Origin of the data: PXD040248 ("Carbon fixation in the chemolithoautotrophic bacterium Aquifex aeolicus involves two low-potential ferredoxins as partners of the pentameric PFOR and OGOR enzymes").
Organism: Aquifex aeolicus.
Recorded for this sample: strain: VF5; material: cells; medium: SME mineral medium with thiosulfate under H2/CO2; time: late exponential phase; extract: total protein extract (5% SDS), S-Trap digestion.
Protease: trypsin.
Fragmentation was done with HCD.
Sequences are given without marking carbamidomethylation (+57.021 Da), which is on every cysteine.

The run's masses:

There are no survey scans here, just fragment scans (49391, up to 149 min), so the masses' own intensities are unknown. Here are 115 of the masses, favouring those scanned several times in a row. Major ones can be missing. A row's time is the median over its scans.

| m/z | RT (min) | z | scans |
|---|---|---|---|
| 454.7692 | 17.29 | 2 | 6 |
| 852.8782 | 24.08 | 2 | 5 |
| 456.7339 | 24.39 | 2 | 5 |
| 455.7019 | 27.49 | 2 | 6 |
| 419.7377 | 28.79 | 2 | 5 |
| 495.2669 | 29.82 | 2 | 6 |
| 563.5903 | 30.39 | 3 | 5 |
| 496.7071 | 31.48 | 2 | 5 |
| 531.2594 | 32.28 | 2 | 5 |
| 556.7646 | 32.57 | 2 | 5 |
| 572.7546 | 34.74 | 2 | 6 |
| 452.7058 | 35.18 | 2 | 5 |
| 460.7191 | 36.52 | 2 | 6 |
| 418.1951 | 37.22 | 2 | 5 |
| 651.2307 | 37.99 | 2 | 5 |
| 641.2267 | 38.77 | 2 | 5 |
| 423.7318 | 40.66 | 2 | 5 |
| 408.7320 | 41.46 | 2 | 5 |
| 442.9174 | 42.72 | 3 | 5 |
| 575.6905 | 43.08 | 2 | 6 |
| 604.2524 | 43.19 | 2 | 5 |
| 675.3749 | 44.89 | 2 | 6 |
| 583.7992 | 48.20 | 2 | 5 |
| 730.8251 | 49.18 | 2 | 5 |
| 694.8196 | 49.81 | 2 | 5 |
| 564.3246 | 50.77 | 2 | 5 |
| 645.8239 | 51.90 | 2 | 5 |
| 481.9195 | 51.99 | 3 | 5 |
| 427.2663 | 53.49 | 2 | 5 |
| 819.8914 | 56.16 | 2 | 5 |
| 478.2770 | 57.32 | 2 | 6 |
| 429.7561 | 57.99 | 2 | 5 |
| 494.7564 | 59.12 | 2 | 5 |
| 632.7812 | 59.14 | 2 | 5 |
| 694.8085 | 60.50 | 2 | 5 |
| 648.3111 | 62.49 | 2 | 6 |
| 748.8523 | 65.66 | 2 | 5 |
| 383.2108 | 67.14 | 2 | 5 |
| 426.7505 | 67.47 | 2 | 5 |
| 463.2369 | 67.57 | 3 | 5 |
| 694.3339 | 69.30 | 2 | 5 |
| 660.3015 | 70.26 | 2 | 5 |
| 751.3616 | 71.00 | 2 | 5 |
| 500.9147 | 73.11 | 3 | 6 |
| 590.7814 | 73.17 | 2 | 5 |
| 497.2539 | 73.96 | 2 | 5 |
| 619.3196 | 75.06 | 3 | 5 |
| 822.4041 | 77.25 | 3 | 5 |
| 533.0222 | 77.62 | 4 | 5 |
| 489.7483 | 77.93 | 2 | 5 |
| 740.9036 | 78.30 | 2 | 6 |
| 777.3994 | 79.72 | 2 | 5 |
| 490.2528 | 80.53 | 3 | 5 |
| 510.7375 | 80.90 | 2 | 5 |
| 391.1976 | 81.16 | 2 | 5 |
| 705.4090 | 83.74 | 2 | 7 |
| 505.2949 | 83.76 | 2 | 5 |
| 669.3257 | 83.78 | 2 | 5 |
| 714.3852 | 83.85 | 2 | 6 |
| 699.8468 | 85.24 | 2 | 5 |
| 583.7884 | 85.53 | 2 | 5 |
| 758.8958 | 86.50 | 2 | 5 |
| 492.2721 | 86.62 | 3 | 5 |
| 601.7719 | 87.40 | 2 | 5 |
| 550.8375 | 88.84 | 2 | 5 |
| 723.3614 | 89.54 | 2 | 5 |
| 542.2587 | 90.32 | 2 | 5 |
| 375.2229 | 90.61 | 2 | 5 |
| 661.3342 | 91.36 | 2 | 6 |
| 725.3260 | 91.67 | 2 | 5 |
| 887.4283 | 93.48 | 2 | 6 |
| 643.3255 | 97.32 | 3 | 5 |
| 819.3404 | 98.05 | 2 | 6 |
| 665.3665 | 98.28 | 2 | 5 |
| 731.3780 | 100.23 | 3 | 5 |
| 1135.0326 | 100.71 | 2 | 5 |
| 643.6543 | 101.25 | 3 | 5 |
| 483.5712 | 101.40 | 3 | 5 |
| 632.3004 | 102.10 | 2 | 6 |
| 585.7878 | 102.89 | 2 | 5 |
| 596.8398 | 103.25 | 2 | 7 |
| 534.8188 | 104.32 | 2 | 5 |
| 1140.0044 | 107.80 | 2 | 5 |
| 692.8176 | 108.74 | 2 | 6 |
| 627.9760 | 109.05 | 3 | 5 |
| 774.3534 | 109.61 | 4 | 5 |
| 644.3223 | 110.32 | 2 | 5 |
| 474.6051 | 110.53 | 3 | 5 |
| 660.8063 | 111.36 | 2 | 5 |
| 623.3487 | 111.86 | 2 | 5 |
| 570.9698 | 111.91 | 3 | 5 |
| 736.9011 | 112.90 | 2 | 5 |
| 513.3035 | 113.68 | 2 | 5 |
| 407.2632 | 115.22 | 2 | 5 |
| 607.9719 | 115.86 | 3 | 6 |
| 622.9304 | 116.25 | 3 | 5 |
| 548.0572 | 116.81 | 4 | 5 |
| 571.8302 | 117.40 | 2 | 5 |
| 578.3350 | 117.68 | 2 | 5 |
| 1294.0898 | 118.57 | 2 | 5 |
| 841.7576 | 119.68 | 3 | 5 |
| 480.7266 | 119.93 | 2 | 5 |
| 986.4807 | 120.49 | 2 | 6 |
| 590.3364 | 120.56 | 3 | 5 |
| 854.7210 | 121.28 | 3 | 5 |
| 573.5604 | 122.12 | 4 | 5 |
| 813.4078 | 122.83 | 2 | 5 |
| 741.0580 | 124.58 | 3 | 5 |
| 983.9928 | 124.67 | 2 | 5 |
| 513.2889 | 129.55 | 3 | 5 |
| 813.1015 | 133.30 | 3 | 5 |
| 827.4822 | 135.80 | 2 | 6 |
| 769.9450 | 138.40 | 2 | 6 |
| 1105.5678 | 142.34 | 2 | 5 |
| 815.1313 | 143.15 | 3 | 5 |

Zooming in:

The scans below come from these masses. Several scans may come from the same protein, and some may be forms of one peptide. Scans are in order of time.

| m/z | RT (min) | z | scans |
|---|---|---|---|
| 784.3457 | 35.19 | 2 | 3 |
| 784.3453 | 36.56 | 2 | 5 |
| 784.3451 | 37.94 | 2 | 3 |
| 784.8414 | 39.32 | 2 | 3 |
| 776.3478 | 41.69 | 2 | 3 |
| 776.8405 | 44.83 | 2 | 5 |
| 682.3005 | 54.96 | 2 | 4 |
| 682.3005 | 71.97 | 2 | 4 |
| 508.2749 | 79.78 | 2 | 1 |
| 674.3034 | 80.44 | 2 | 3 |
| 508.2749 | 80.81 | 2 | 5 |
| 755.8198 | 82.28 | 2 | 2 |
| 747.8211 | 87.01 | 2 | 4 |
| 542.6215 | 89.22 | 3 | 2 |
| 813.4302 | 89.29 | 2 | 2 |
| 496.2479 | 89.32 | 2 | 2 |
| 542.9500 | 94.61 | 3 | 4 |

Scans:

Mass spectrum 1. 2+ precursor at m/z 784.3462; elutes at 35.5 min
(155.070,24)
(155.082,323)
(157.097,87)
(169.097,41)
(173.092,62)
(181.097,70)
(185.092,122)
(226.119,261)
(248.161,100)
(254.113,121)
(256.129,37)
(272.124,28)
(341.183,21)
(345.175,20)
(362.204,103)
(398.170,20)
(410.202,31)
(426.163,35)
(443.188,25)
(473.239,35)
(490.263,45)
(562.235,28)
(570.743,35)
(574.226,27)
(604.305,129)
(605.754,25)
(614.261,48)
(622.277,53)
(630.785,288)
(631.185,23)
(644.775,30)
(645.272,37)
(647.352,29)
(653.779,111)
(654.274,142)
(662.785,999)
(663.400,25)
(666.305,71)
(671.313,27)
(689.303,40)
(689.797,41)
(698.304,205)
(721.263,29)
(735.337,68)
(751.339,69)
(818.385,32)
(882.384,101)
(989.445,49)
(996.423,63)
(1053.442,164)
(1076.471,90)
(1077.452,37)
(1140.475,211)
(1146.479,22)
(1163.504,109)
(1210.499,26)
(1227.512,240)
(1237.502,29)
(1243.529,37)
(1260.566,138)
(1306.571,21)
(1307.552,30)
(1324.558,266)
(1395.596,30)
Peak identities:
- b2-H2O, 155.082
- PS-CO internal, 157.097
- AP internal, 169.097
- b2, 173.092
- PS internal, 185.092
- b3-H2O, 226.119
- y2, 248.161
- PSS-H2O internal, 254.113
- APS internal, 256.129
- PSS internal, 272.124
- b4, 341.183
- y3-NH3, 345.175
- y3, 362.204
- b5-H2O, 410.202
- PSSGN internal, 443.188
- y4-NH3, 473.239
- y4, 490.263
- y10-NH3++, 562.235
- y10++, 570.743
- PSSGNM internal, 574.226
- y5, 604.305
- y11++, 614.261
- y12-CH4SO++, 630.785
- y12-H2O++, 653.779
- y12-NH3++, 654.274
- y12++, 662.785
- y13-CH4SO++, 666.305
- y13-H2O++, 689.303
- y13-NH3++, 689.797
- y13++, 698.304
- y6, 751.339
- y7-CH4SO, 818.385
- y7, 882.384
- y9-CH4SO, 989.445
- y8, 996.423
- y9, 1053.442
- y10, 1140.475
- y11, 1227.512
- y12-CH4SO, 1260.566
- y12, 1324.558
- y13, 1395.596
Candidate peptides:
- ATAPSSGNMM(ox)NQNTK	65%
- ATAPSSGNM(ox)MNQNTK	35%
Protein: Outer membrane protein c (oprC, O66812)

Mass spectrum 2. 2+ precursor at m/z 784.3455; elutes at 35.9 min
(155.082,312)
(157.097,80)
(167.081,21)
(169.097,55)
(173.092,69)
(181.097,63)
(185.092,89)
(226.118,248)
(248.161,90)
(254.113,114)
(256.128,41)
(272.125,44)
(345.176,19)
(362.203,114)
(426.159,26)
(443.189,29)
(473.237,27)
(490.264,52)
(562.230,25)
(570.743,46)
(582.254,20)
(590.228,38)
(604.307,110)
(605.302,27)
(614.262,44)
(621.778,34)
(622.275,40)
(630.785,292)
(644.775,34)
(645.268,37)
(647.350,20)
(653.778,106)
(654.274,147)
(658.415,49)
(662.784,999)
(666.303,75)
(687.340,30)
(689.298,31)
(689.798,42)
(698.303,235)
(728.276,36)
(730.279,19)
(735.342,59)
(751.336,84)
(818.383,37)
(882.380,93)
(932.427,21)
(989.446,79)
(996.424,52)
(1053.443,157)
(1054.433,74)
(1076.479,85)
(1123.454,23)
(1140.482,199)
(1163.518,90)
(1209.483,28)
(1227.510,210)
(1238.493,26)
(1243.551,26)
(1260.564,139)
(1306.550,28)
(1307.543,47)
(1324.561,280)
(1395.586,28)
Peak identities:
- b2-H2O, 155.082
- PS-CO internal, 157.097
- PS-H2O internal, 167.081
- AP internal, 169.097
- b2, 173.092
- PS internal, 185.092
- b3-H2O, 226.118
- y2, 248.161
- PSS-H2O internal, 254.113
- APS internal, 256.128
- PSS internal, 272.125
- y3-NH3, 345.176
- y3, 362.203
- PSSGN internal, 443.189
- y4-NH3, 473.237
- y4, 490.264
- y10-NH3++, 562.230
- y10++, 570.743
- PSSGNM(ox) internal, 590.228
- y5, 604.307
- y11++, 614.262
- y12-CH4SO++, 630.785
- y12-H2O++, 653.778
- y12-NH3++, 654.274
- y12++, 662.784
- y13-CH4SO++, 666.303
- y13-H2O++, 689.298
- y13-H2O++ M+1, 689.798
- y13++, 698.303
- y6, 735.342
- y7-CH4SO, 818.383
- y7, 882.380
- y8-CH4SO, 932.427
- y9-CH4SO, 989.446
- y8, 996.424
- y9, 1053.443
- y10-CH4SO, 1076.479
- y10-NH3, 1123.454
- y10, 1140.482
- y11-CH4SO, 1163.518
- y11, 1227.510
- y12-CH4SO, 1260.564
- y12-H2O, 1306.550
- y12-NH3, 1307.543
- y12, 1324.561
Candidate peptides:
- ATAPSSGNM(ox)MNQNTK	60%
- ATAPSSGNMM(ox)NQNTK	40%
Protein: Outer membrane protein c (oprC, O66812)

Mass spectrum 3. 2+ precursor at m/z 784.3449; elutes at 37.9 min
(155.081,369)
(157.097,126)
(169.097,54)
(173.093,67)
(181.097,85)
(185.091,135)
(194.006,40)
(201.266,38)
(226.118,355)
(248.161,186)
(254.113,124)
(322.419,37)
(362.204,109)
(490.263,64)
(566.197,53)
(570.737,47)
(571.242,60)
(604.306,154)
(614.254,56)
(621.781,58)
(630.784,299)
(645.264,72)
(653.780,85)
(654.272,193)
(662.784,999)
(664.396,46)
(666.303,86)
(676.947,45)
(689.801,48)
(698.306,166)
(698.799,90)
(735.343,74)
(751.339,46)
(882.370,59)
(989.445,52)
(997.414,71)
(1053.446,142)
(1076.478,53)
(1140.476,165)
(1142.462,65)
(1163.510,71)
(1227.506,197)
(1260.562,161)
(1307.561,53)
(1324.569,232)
Peak identities:
- b2-H2O, 155.081
- PS-CO internal, 157.097
- AP internal, 169.097
- b2, 173.093
- PS internal, 185.091
- b3-H2O, 226.118
- y2, 248.161
- y3, 362.204
- y4, 490.263
- y10++, 570.737
- y10++ M+1, 571.242
- y5, 604.306
- y11++, 614.254
- y12-CH4SO++, 630.784
- y12-H2O++, 653.780
- y12-NH3++, 654.272
- y12++, 662.784
- y13-CH4SO++, 666.303
- y13++, 698.306
- y6, 751.339
- y9-CH4SO, 989.445
- y9, 1053.446
- y10-CH4SO, 1076.478
- y10, 1140.476
- y11-CH4SO, 1163.510
- y11, 1227.506
- y12-CH4SO, 1260.562
- y12, 1324.569
Candidate peptides:
- ATAPSSGNMM(ox)NQNTK	55%
- ATAPSSGNM(ox)MNQNTK	45%
Protein: Outer membrane protein c (oprC, O66812)

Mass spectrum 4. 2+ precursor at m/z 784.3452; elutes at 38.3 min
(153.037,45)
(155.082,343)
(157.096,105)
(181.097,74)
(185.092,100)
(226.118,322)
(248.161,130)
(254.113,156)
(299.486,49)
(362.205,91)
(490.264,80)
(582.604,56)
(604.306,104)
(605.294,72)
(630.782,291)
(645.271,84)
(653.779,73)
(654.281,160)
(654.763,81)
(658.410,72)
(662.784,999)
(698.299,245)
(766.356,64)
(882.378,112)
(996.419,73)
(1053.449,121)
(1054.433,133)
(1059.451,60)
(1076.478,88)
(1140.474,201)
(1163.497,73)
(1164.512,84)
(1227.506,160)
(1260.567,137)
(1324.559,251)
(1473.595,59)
Peak identities:
- b2-H2O, 155.082
- PS-CO internal, 157.096
- PS internal, 185.092
- b3-H2O, 226.118
- y2, 248.161
- y3, 362.205
- y4, 490.264
- y5, 604.306
- y12-CH4SO++, 630.782
- y12-H2O++, 653.779
- y12-NH3++, 654.281
- y12++, 662.784
- y13++, 698.299
- y7, 882.378
- y8, 996.419
- y9, 1053.449
- y10-CH4SO, 1076.478
- y10, 1140.474
- y11, 1227.506
- y12-CH4SO, 1260.567
- y12, 1324.559
Candidate peptides:
- ATAPSSGNM(ox)MNQNTK	50%
- ATAPSSGNMM(ox)NQNTK	50%
Protein: Outer membrane protein c (oprC, O66812)

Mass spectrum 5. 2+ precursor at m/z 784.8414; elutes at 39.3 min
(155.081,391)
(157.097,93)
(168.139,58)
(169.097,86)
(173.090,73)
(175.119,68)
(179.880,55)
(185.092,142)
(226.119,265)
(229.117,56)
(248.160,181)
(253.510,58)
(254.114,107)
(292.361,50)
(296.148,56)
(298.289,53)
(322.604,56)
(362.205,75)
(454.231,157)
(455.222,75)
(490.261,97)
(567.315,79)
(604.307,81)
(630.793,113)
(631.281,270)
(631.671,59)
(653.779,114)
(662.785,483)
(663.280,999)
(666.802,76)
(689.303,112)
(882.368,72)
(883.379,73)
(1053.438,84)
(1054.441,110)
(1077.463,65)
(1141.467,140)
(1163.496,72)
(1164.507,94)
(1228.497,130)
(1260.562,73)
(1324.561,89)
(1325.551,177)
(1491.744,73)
Peak identities:
- b2-H2O, 155.081
- PS-CO internal, 157.097
- AP internal, 169.097
- b2, 173.090
- PS internal, 185.092
- b3-H2O, 226.119
- y2, 248.160
- y3, 362.205
- y4, 490.261
- y5, 604.307
- y12-CH4SO++, 631.281
- y12++, 663.280
- y9, 1054.441
- y10-CH4SO, 1077.463
- y10, 1141.467
- y11-CH4SO, 1164.507
- y11, 1228.497
- y12, 1325.551
Candidate peptides:
- ATAPSSGN(deam)M(ox)MNQNTK	45%
- ATAPSSGN(deam)MM(ox)NQNTK	35%
- ATAPSSGNM(ox)MN(deam)QNTK	10%
Protein: Outer membrane protein c (oprC, O66812)

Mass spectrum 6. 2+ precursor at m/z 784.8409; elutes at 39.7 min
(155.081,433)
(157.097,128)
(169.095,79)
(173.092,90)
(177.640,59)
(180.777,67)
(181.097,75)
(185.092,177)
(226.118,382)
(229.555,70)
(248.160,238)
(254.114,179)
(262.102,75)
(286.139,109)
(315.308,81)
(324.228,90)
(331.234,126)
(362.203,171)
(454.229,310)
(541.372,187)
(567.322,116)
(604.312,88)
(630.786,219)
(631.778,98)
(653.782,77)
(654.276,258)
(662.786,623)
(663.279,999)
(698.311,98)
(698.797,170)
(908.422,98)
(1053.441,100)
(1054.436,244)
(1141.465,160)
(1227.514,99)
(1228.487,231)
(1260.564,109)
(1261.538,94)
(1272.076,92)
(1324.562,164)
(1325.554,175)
Peak identities:
- b2-H2O, 155.081
- PS-CO internal, 157.097
- b2, 173.092
- PS internal, 185.092
- b3-H2O, 226.118
- y2, 248.160
- y3, 362.203
- y5, 604.312
- y12-H2O++, 654.276
- y12++, 663.279
- y13++, 698.797
- y9, 1054.436
- y10, 1141.465
- y11, 1228.487
- y12, 1325.554
Candidate peptides:
- ATAPSSGN(deam)MM(ox)NQNTK	45%
- ATAPSSGN(deam)M(ox)MNQNTK	45%
Protein: Outer membrane protein c (oprC, O66812)

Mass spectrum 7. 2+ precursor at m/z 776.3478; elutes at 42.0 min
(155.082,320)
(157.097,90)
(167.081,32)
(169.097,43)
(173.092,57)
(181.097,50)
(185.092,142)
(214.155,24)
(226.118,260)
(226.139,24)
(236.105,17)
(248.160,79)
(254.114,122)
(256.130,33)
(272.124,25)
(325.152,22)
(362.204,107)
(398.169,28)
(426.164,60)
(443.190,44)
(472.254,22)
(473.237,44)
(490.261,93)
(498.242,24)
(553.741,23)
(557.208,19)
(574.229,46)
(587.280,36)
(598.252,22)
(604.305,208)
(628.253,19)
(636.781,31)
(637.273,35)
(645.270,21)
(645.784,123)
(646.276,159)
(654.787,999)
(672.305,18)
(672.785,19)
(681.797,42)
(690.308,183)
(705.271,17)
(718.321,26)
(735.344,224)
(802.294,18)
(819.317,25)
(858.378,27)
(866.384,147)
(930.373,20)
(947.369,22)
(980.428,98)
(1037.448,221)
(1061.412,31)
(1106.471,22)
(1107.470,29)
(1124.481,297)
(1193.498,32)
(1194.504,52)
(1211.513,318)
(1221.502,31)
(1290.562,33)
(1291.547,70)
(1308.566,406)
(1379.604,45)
Peak identities:
- b2-H2O, 155.082
- PS-CO internal, 157.097
- PS-H2O internal, 167.081
- AP internal, 169.097
- b2, 173.092
- PS internal, 185.092
- b3-H2O, 226.118
- y2, 248.160
- PSS-H2O internal, 254.114
- APS internal, 256.130
- PSS internal, 272.124
- y3, 362.204
- PSSGN internal, 443.190
- y4-H2O, 472.254
- y4-NH3, 473.237
- y4, 490.261
- y10-H2O++, 553.741
- PSSGNM internal, 574.229
- y5-NH3, 587.280
- y5, 604.305
- y12-H2O++, 645.784
- y12-NH3++, 646.276
- y12++, 654.787
- y13-NH3++, 681.797
- y13++, 690.308
- y6-NH3, 718.321
- y6, 735.344
- y7, 866.384
- b10-H2O, 930.373
- y8, 980.428
- y9, 1037.448
- y10-H2O, 1106.471
- y10-H2O M+1, 1107.470
- y10, 1124.481
- y11-H2O, 1193.498
- y11, 1211.513
- y12-H2O, 1290.562
- y12-NH3, 1291.547
- y12, 1308.566
- y13, 1379.604
Candidate peptides:
- ATAPSSGNMMNQNTK	99%
Protein: Outer membrane protein c (oprC, O66812)

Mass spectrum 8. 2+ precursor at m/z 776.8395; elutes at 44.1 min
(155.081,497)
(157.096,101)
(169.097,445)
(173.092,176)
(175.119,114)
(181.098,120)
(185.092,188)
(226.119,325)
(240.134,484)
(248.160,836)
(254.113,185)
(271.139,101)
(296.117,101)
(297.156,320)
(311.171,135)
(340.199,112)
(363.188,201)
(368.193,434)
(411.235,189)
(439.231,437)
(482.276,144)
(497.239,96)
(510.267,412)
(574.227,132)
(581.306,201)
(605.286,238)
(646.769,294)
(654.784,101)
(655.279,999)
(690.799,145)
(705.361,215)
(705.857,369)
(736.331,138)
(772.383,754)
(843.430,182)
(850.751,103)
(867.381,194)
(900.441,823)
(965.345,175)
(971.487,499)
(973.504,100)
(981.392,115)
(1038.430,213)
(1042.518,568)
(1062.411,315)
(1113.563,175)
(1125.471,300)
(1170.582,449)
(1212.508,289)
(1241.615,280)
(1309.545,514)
Compared with scan 7, this peptide measures about 0.98 Da heavier. The peaks in common include that scan's b2 and y2. Moved by the same mass: that scan's y3 to 363.188, y5 to 605.286, y6 to 736.331, y7 to 867.381, y9 to 1038.430.
Peak identities:
- b2-H2O, 155.081
- b2, 173.092
- b3-H2O, 226.119
- y2, 248.160
- y3, 363.188
- b6-H2O, 497.239
- PSSGNM internal, 574.227
- y5, 605.286
- y12-NH3++, 646.769
- y12++, 655.279
- y13++, 690.799
- y6, 736.331
- y7, 867.381
- y9, 1038.430
- y10, 1125.471
- y11, 1212.508
- y12, 1309.545
Candidate peptides:
- ATAPSSGNMMNQN(deam)TK	95%
Protein: Outer membrane protein c (oprC, O66812)

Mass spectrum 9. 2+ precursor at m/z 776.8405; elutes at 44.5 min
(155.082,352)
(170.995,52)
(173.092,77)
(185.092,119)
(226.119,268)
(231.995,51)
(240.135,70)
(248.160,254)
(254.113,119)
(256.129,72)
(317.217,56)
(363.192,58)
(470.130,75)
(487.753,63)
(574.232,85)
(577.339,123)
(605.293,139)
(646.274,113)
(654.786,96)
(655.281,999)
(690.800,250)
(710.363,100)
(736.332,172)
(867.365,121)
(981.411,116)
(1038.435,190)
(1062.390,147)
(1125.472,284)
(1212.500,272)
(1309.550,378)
The same precursor as scan 8 and at about the same time. Shared peaks include scan 8's y6, y7, y9, y10, y11, y12, y12++ and y13++.
Peak identities:
- b2-H2O, 155.082
- b2, 173.092
- PS internal, 185.092
- b3-H2O, 226.119
- y2, 248.160
- APS internal, 256.129
- y3, 363.192
- PSSGNM internal, 574.232
- y5, 605.293
- y12-H2O++, 646.274
- y12++, 655.281
- y13++, 690.800
- y6, 736.332
- y7, 867.365
- y8, 981.411
- y9, 1038.435
- y10, 1125.472
- y11, 1212.500
- y12, 1309.550
Candidate peptides:
- ATAPSSGNMMNQN(deam)TK	90%
- ATAPSSGNMMN(deam)QNTK	5%
Protein: Outer membrane protein c (oprC, O66812)

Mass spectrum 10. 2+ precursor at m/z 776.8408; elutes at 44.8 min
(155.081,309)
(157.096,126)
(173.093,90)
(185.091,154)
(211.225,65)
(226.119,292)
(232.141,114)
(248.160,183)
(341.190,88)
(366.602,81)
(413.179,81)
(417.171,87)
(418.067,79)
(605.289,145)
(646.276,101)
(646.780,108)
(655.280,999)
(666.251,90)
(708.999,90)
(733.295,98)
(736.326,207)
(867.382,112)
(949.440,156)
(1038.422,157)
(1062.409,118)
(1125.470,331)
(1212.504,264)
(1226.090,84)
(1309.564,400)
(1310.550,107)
The same precursor as scan 9 and at about the same time. The peaks in common include scan 9's y5, y6, y7, y9, y10, y11, y12 and y12++.
Peak identities:
- b2-H2O, 155.081
- PS-CO internal, 157.096
- b2, 173.093
- PS internal, 185.091
- b3-H2O, 226.119
- y2, 248.160
- y5, 605.289
- y12-H2O++, 646.276
- y12-H2O++ M+1, 646.780
- y12++, 655.280
- y6, 736.326
- y7, 867.382
- y9, 1038.422
- y10, 1125.470
- y11, 1212.504
- y12, 1309.564
Candidate peptides:
- ATAPSSGNMMNQN(deam)TK	75%
- ATAPSSGNMMN(deam)QNTK	15%
Protein: Outer membrane protein c (oprC, O66812)

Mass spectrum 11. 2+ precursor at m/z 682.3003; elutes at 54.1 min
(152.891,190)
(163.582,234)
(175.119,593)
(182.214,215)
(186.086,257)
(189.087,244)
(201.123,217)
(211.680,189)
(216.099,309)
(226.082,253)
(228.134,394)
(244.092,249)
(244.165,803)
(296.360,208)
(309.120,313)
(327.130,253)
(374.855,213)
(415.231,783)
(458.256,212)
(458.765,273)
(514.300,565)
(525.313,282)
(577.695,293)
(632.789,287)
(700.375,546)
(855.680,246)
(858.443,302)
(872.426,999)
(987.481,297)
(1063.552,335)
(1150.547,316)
Peak identities:
- a2, 216.099
- b2-H2O, 226.082
- b2, 244.092
- y2, 244.165
- b3-H2O, 327.130
- y4, 415.231
- y5, 514.300
- y6, 700.375
- y8, 872.426
Candidate peptides:
- ENTM(ox)GDWVGNPK	99%
Protein: Outer membrane protein c (oprC, O66812)

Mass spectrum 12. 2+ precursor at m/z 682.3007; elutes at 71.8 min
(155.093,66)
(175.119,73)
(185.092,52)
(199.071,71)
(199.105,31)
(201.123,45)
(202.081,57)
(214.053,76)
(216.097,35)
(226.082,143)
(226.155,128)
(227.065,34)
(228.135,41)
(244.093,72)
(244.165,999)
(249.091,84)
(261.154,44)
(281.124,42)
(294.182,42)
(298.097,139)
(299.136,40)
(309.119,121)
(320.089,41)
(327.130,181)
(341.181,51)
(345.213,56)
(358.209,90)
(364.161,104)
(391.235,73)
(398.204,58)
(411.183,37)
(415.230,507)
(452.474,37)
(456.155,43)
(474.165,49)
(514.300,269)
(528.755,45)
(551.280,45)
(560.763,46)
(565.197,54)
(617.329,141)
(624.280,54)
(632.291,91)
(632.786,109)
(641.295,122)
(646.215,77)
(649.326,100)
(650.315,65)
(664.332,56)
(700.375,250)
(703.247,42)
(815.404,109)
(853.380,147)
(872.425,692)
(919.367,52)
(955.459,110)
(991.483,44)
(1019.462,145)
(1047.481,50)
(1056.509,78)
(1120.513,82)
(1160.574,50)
The same precursor as scan 11, but 18 min later. Recurring here: that scan's b2, y2, y4, y5, y6 and y8.
Peak identities:
- a2, 216.097
- b2-H2O, 226.082
- y2-H2O, 226.155
- b2-NH3, 227.065
- b2, 244.093
- y2, 244.165
- TM(ox) internal, 249.091
- M(ox)GD internal, 320.089
- b3-H2O, 327.130
- y3-NH3, 341.181
- y3, 358.209
- y4-NH3, 398.204
- y4, 415.230
- b4-H2O, 474.165
- y5, 514.300
- y10-CH4SO++, 528.755
- y10++, 560.763
- b6-H2O, 646.215
- y6, 700.375
- y7, 815.404
- y8, 872.425
- y9-CH4SO, 955.459
- y9, 1019.462
- y10-CH4SO, 1056.509
- y10, 1120.513
Candidate peptides:
- ENTM(ox)GDWVGNPK	99%
Protein: Outer membrane protein c (oprC, O66812)

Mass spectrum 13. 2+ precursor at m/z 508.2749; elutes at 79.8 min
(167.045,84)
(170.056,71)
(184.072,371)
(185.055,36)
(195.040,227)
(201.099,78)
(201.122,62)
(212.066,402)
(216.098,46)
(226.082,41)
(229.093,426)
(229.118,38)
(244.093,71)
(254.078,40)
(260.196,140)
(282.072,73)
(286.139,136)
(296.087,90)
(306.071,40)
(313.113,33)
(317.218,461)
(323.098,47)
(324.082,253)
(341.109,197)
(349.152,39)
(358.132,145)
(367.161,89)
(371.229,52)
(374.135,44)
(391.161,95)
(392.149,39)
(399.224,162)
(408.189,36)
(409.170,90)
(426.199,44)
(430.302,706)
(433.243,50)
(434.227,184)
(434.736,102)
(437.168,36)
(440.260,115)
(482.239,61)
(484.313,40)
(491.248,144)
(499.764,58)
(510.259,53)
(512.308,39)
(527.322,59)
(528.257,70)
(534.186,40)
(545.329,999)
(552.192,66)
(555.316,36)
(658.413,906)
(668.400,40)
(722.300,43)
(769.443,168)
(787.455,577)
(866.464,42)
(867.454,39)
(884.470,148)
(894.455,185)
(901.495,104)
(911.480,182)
Peak identities:
- a2, 201.099
- LD-CO internal, 201.122
- b2-NH3, 212.066
- NE-CO internal, 216.098
- NE-H2O internal, 226.082
- b2, 229.093
- LD internal, 229.118
- NE internal, 244.093
- y2, 260.196
- DLG internal, 286.139
- y3, 317.218
- b3-NH3, 341.109
- b3, 358.132
- LDLG internal, 399.224
- y4, 430.302
- precursor-NH3++, 499.764
- y5-H2O, 527.322
- y5, 545.329
- y6, 658.413
- y7-H2O, 769.443
- y7, 787.455
- y8-NH3, 884.470
- y8, 901.495
Candidate peptides:
- NNELDLGIK	99%
Protein: Outer membrane protein c (oprC, O66812)

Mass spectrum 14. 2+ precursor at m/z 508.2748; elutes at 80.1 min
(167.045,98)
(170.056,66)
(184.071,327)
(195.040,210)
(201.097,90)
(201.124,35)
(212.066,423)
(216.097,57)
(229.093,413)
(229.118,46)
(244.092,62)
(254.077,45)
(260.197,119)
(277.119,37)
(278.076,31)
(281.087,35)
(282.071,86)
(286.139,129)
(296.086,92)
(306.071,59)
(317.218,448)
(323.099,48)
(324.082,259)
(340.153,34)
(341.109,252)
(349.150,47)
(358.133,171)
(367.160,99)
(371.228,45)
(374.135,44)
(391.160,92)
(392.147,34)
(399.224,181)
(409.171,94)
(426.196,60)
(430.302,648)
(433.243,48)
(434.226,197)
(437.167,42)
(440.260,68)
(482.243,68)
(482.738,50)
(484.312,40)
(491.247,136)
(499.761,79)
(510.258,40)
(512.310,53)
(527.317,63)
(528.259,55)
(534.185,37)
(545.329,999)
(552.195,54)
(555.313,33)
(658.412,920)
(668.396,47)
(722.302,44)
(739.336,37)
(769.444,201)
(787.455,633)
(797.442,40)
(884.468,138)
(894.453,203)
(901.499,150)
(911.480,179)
Same precursor as scan 13 and at about the same time. The peaks in common include that scan's b3, y2, y3, y4, y5, y6, y7 and y8.
Peak identities:
- a2, 201.097
- LD-CO internal, 201.124
- b2-NH3, 212.066
- NE-CO internal, 216.097
- b2, 229.093
- LD internal, 229.118
- NE internal, 244.092
- y2, 260.197
- DLG internal, 286.139
- y3, 317.218
- b3-NH3, 341.109
- b3, 358.133
- LDLG internal, 399.224
- y4, 430.302
- precursor-NH3++, 499.761
- y5-H2O, 527.317
- y5, 545.329
- y6, 658.412
- y7-H2O, 769.444
- y7, 787.455
- y8-NH3, 884.468
- y8, 901.499
Candidate peptides:
- NNELDLGIK	99%
Protein: Outer membrane protein c (oprC, O66812)

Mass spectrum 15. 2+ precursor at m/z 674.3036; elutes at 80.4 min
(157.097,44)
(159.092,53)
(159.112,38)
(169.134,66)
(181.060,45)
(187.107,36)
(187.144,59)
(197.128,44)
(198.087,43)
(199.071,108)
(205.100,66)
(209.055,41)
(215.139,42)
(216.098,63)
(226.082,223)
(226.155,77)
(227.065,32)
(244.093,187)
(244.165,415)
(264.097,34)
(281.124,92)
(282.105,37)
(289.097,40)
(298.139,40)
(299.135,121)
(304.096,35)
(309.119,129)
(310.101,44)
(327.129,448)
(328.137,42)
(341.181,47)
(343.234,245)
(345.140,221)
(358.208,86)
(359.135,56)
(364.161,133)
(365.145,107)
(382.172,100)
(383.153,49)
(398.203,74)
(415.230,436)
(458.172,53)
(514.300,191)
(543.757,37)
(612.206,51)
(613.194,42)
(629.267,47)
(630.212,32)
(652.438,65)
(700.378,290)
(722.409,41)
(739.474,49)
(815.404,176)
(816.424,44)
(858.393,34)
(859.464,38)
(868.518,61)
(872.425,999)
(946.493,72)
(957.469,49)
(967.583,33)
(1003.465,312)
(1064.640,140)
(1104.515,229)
Relative to scan 11, the neutral mass is about 15.99 Da lighter. Recurring here: scan 11's b2, y2, y4, y5, y6 and y8.
Peak identities:
- VG internal, 157.097
- imm(W), 159.092
- a2, 216.098
- b2-H2O, 226.082
- y2-H2O, 226.155
- b2-NH3, 227.065
- b2, 244.093
- y2, 244.165
- MGD internal, 304.096
- b3-H2O, 327.129
- y3-NH3, 341.181
- b3, 345.140
- y3, 358.208
- GDW internal, 359.135
- y4-NH3, 398.203
- y4, 415.230
- b4-H2O, 458.172
- y5, 514.300
- y10-H2O++, 543.757
- y6, 700.378
- y7, 815.404
- y8, 872.425
- y9, 1003.465
- y10, 1104.515
Candidate peptides:
- ENTMGDWVGNPK	99%
Protein: Outer membrane protein c (oprC, O66812)

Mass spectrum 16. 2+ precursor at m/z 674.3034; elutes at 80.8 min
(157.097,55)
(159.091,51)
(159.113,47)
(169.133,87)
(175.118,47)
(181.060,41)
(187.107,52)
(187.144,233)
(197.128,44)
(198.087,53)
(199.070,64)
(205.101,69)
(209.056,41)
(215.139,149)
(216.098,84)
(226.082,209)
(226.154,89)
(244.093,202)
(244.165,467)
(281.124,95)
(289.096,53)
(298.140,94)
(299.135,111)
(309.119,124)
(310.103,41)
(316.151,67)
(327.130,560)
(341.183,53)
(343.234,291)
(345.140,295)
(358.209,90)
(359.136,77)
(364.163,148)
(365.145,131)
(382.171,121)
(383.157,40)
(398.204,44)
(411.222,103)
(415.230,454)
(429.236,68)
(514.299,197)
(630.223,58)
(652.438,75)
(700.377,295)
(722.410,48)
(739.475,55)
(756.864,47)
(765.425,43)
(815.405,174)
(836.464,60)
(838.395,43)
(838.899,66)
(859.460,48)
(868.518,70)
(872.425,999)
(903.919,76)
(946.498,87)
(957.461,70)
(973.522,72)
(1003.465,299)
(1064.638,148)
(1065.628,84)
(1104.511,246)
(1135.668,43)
The same precursor as scan 15 and at about the same time. Shared peaks include that scan's y3, y4, y5, y6, y7, y8, y9 and y10.
Peak identities:
- VG internal, 157.097
- imm(W), 159.091
- a2, 216.098
- b2-H2O, 226.082
- y2-H2O, 226.154
- b2, 244.093
- y2, 244.165
- b3-H2O, 327.130
- y3-NH3, 341.183
- b3, 345.140
- y3, 358.209
- GDW internal, 359.136
- y4-NH3, 398.204
- y4, 415.230
- y5, 514.299
- b6-H2O, 630.223
- y6, 700.377
- y7, 815.405
- y8, 872.425
- y9, 1003.465
- y10, 1104.511
Candidate peptides:
- ENTMGDWVGNPK	99%
Protein: Outer membrane protein c (oprC, O66812)

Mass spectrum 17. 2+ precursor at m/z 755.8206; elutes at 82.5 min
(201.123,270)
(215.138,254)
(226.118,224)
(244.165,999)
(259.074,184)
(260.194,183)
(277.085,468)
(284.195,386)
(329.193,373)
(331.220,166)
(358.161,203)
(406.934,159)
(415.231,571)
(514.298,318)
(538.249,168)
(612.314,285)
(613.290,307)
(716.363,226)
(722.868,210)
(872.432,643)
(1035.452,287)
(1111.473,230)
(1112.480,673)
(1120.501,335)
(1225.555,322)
Compared with scan 12, this peptide measures about 147.04 Da heavier. The peaks in common include that scan's y2, y4, y5, y8 and y10.
Peak identities:
- y2, 244.165
- b2-H2O, 259.074
- b2, 277.085
- y4, 415.231
- y5, 514.298
- y8, 872.432
- y10, 1120.501
Candidate peptides:
- M(ox)ENTM(ox)GDWVGNPK	99%
Protein: Outer membrane protein c (oprC, O66812)

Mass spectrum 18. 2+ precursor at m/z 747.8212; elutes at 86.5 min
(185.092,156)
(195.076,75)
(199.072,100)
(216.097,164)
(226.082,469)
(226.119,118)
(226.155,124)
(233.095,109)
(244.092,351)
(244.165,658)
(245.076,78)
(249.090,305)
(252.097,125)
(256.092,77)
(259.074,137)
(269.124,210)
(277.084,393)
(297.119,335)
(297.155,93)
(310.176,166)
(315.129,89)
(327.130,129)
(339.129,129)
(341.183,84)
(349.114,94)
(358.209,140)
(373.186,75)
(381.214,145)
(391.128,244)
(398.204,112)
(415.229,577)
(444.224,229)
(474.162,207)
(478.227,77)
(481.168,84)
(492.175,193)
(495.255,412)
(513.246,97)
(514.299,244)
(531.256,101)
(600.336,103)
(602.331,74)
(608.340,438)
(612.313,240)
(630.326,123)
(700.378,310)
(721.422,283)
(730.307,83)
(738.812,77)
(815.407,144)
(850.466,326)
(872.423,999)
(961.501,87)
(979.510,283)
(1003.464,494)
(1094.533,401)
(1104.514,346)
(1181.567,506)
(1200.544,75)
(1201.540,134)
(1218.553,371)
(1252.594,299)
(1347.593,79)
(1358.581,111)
Against scan 17, the neutral mass is about 16.00 Da lighter. Recurring here: that scan's b2, y2, y4, y5 and y8. Shifted by that mass: that scan's y10 to 1104.514.
Peak identities:
- NT internal, 216.097
- y2-H2O, 226.155
- TM internal, 233.095
- y2, 244.165
- a2, 249.090
- b2-H2O, 259.074
- GNP internal, 269.124
- b2, 277.084
- b3-CH4SO, 327.130
- y3-NH3, 341.183
- y3, 358.209
- b3, 391.128
- y4-NH3, 398.204
- y4, 415.229
- b4-H2O, 474.162
- b4, 492.175
- y5, 514.299
- y6, 700.378
- precursor-H2O++, 738.812
- y7, 815.407
- y8, 872.423
- y9, 1003.464
- y10, 1104.514
- y11-H2O, 1200.544
- y11, 1218.553
- y12, 1347.593
Candidate peptides:
- M(ox)ENTMGDWVGNPK	99%
Protein: Outer membrane protein c (oprC, O66812)
Looks chimeric with: ENASDEEIINAYK [z=2] - b2 244.092, y2 310.176, b3 315.129, y3 381.214, y4 495.255, y5 608.340, y6 721.422, y7 850.466, y8 979.510, y9 1094.533, y10 1181.567

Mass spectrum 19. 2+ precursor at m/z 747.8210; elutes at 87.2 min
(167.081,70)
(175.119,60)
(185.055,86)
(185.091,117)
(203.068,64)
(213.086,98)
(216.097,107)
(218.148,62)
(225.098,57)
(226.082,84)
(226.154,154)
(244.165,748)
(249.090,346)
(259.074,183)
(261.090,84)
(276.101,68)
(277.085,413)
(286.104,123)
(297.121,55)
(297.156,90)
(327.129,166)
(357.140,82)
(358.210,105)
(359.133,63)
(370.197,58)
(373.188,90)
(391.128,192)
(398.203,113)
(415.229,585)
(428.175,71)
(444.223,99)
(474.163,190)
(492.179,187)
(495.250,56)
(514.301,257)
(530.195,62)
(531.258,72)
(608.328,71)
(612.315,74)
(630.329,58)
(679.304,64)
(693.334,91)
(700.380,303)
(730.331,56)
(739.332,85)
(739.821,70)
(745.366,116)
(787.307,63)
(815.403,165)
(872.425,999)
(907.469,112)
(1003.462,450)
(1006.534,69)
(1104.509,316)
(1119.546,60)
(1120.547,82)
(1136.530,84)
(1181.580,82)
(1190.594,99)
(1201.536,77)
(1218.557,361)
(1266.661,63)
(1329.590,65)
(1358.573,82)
Same precursor as scan 18. The peaks in common include scan 18's y4, y5, y6, y7, y8, y9, y10 and y11.
Peak identities:
- b2-CH4SO, 213.086
- NT internal, 216.097
- y2-H2O, 226.154
- y2, 244.165
- a2, 249.090
- b2-H2O, 259.074
- b2, 277.085
- b3-CH4SO, 327.129
- y3, 358.210
- GDW internal, 359.133
- b3, 391.128
- y4-NH3, 398.203
- y4, 415.229
- b4-CH4SO, 428.175
- b4-H2O, 474.163
- b4, 492.179
- y5, 514.301
- y6, 700.380
- y7, 815.403
- y8, 872.425
- y9, 1003.462
- y10, 1104.509
- y11-NH3, 1201.536
- y11, 1218.557
- y12-H2O, 1329.590
Candidate peptides:
- M(ox)ENTMGDWVGNPK	99%
Protein: Outer membrane protein c (oprC, O66812)

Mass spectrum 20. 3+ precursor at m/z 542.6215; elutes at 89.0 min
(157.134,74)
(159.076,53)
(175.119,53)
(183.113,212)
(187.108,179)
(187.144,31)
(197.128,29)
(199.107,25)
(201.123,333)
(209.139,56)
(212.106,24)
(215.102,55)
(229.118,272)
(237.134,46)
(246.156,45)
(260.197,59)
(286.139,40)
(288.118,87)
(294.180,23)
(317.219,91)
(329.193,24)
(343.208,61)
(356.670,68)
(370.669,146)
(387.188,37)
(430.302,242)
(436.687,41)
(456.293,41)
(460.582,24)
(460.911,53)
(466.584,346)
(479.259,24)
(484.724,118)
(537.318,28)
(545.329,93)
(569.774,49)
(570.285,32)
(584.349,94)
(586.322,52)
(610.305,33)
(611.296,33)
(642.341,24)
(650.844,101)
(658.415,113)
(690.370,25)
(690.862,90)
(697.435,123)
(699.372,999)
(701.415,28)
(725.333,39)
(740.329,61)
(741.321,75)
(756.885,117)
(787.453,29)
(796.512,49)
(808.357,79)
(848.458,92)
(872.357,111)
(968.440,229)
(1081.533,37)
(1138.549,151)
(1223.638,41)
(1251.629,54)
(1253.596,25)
Compared with scan 13, this peptide measures about 610.31 Da heavier. Shared peaks include that scan's y2, y3, y4, y5, y6 and y7. Moved by the same mass: that scan's b3 to 968.440 (b8 here).
Peak identities:
- a2, 201.123
- b2, 229.118
- y2, 260.197
- DLG internal, 286.139
- y3, 317.219
- y4, 430.302
- y12+++, 466.584
- b8++, 484.724
- y5, 545.329
- y10++, 586.322
- y11++, 650.844
- y6, 658.415
- y12-H2O++, 690.370
- y12-NH3++, 690.862
- y12++, 699.372
- PERNNE internal, 740.329
- y13++, 756.885
- y7, 787.453
- b8, 968.440
- b9, 1081.533
Candidate peptides:
- LDPERNNELDLGIK	99%
Protein: Outer membrane protein c (oprC, O66812)

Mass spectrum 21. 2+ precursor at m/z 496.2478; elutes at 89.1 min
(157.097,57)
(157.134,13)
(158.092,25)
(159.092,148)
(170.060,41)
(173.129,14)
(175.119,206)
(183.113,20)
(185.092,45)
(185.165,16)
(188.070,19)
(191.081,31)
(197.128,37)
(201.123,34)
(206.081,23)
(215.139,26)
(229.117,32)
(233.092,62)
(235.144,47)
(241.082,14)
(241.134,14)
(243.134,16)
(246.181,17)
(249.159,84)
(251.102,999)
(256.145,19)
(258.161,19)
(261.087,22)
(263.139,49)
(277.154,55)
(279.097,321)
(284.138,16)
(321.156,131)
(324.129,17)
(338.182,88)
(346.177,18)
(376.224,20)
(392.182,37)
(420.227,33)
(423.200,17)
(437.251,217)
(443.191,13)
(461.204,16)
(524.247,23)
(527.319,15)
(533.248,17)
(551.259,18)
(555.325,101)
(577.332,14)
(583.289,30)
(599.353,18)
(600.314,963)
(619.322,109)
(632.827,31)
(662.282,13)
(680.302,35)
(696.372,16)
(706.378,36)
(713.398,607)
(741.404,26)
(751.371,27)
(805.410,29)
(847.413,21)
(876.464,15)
Peak identities:
- y1-NH3, 158.092
- y1, 175.119
- YV-CO internal, 235.144
- YI-CO internal, 249.159
- a2, 251.102
- b2-H2O, 261.087
- YV internal, 263.139
- YI internal, 277.154
- b2, 279.097
- y2-NH3, 321.156
- y2, 338.182
- IYV internal, 376.224
- b3, 392.182
- y3-NH3, 420.227
- y3, 437.251
- y4-NH3, 583.289
- y4, 600.314
- y5-NH3, 696.372
- y5, 713.398
- y6, 876.464
Candidate peptides:
- DYIYVYR	99%
Protein: Outer membrane protein c (oprC, O66812)

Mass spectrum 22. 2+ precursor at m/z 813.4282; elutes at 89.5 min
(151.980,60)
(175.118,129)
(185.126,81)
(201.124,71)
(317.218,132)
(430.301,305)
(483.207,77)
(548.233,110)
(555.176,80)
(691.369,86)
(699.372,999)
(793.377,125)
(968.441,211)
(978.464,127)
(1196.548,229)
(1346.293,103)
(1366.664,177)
The same neutral mass as scan 20, at another charge and at about the same time. Recurring here: scan 20's b8, y3, y4 and y12++.
Peak identities:
- a2, 201.124
- y3, 317.218
- y4, 430.301
- y12++, 699.372
- b8, 968.441
- b10, 1196.548
- b12, 1366.664
Candidate peptides:
- LDPERNNELDLGIK	90%
Protein: Outer membrane protein c (oprC, O66812)

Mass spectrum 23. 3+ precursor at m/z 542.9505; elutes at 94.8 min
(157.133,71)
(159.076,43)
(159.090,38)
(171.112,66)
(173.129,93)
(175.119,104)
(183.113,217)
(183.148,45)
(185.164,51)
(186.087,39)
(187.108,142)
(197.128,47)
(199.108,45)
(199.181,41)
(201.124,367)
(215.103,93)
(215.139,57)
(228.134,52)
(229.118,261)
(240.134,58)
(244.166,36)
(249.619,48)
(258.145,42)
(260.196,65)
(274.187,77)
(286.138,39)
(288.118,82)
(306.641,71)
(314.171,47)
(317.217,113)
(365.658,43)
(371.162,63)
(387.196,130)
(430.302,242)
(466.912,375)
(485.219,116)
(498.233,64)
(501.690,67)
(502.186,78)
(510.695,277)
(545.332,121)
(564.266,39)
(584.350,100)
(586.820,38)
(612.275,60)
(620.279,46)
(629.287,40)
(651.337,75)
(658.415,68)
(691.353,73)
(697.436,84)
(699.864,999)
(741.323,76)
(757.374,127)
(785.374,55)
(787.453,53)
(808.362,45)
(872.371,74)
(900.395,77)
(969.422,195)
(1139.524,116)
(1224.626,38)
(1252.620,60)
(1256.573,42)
Relative to scan 20, this peptide measures about 0.99 Da heavier. The peaks in common include that scan's b2, y2, y3, y4, y5, y6 and y7. Shifted by that mass, divided by the ion's charge: scan 20's b8 to 969.422, b8++ to 485.219, y10++ to 586.820, y11++ to 651.337, y12++ to 699.864.
Peak identities:
- LG internal, 171.112
- a2, 201.124
- b2, 229.118
- y2, 260.196
- DLG internal, 286.138
- y3, 317.217
- y4, 430.302
- y12+++, 466.912
- b8++, 485.219
- DPER internal, 498.233
- y5, 545.332
- y10++, 586.820
- PERN(deam)N internal, 612.275
- y11++, 651.337
- y6, 658.415
- y12-NH3++, 691.353
- y12++, 699.864
- y13++, 757.374
- y7, 787.453
- b8, 969.422
Candidate peptides:
- LDPERN(deam)NELDLGIK	50%
- LDPERNN(deam)ELDLGIK	45%
Protein: Outer membrane protein c (oprC, O66812)

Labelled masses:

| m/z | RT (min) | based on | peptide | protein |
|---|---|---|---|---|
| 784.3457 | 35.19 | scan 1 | ATAPSSGNMM(ox)NQNTK (site uncertain) | oprC |
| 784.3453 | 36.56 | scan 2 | ATAPSSGNM(ox)MNQNTK (site uncertain) | oprC |
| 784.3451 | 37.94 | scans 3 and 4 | ATAPSSGNMM(ox)NQNTK (site uncertain) | oprC |
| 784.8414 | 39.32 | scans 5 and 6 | ATAPSSGN(deam)M(ox)MNQNTK (site uncertain) | oprC |
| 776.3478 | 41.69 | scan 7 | ATAPSSGNMMNQNTK | oprC |
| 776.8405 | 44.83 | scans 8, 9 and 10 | ATAPSSGNMMNQN(deam)TK | oprC |
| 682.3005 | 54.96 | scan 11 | ENTM(ox)GDWVGNPK | oprC |
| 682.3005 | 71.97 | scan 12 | ENTM(ox)GDWVGNPK | oprC |
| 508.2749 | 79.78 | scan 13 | NNELDLGIK | oprC |
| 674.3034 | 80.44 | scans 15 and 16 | ENTMGDWVGNPK | oprC |
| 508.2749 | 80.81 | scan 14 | NNELDLGIK | oprC |
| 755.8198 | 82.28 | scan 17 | M(ox)ENTM(ox)GDWVGNPK | oprC |
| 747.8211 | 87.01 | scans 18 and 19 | M(ox)ENTMGDWVGNPK | oprC |
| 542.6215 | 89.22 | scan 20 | LDPERNNELDLGIK | oprC |
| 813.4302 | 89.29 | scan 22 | LDPERNNELDLGIK | oprC |
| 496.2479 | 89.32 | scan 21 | DYIYVYR | oprC |
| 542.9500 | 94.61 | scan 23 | LDPERN(deam)NELDLGIK (site uncertain) | oprC |

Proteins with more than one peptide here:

- Scans 1, 2, 3, 4, 5, 6, 7, 8, 9, 10, 11, 12, 13, 14, 15, 16, 17, 18, 19, 20, 21, 22 and 23: 6 peptides of Outer membrane protein c (oprC, O66812). These scans cover residues 455-481 and 500-521 of its 680 residues.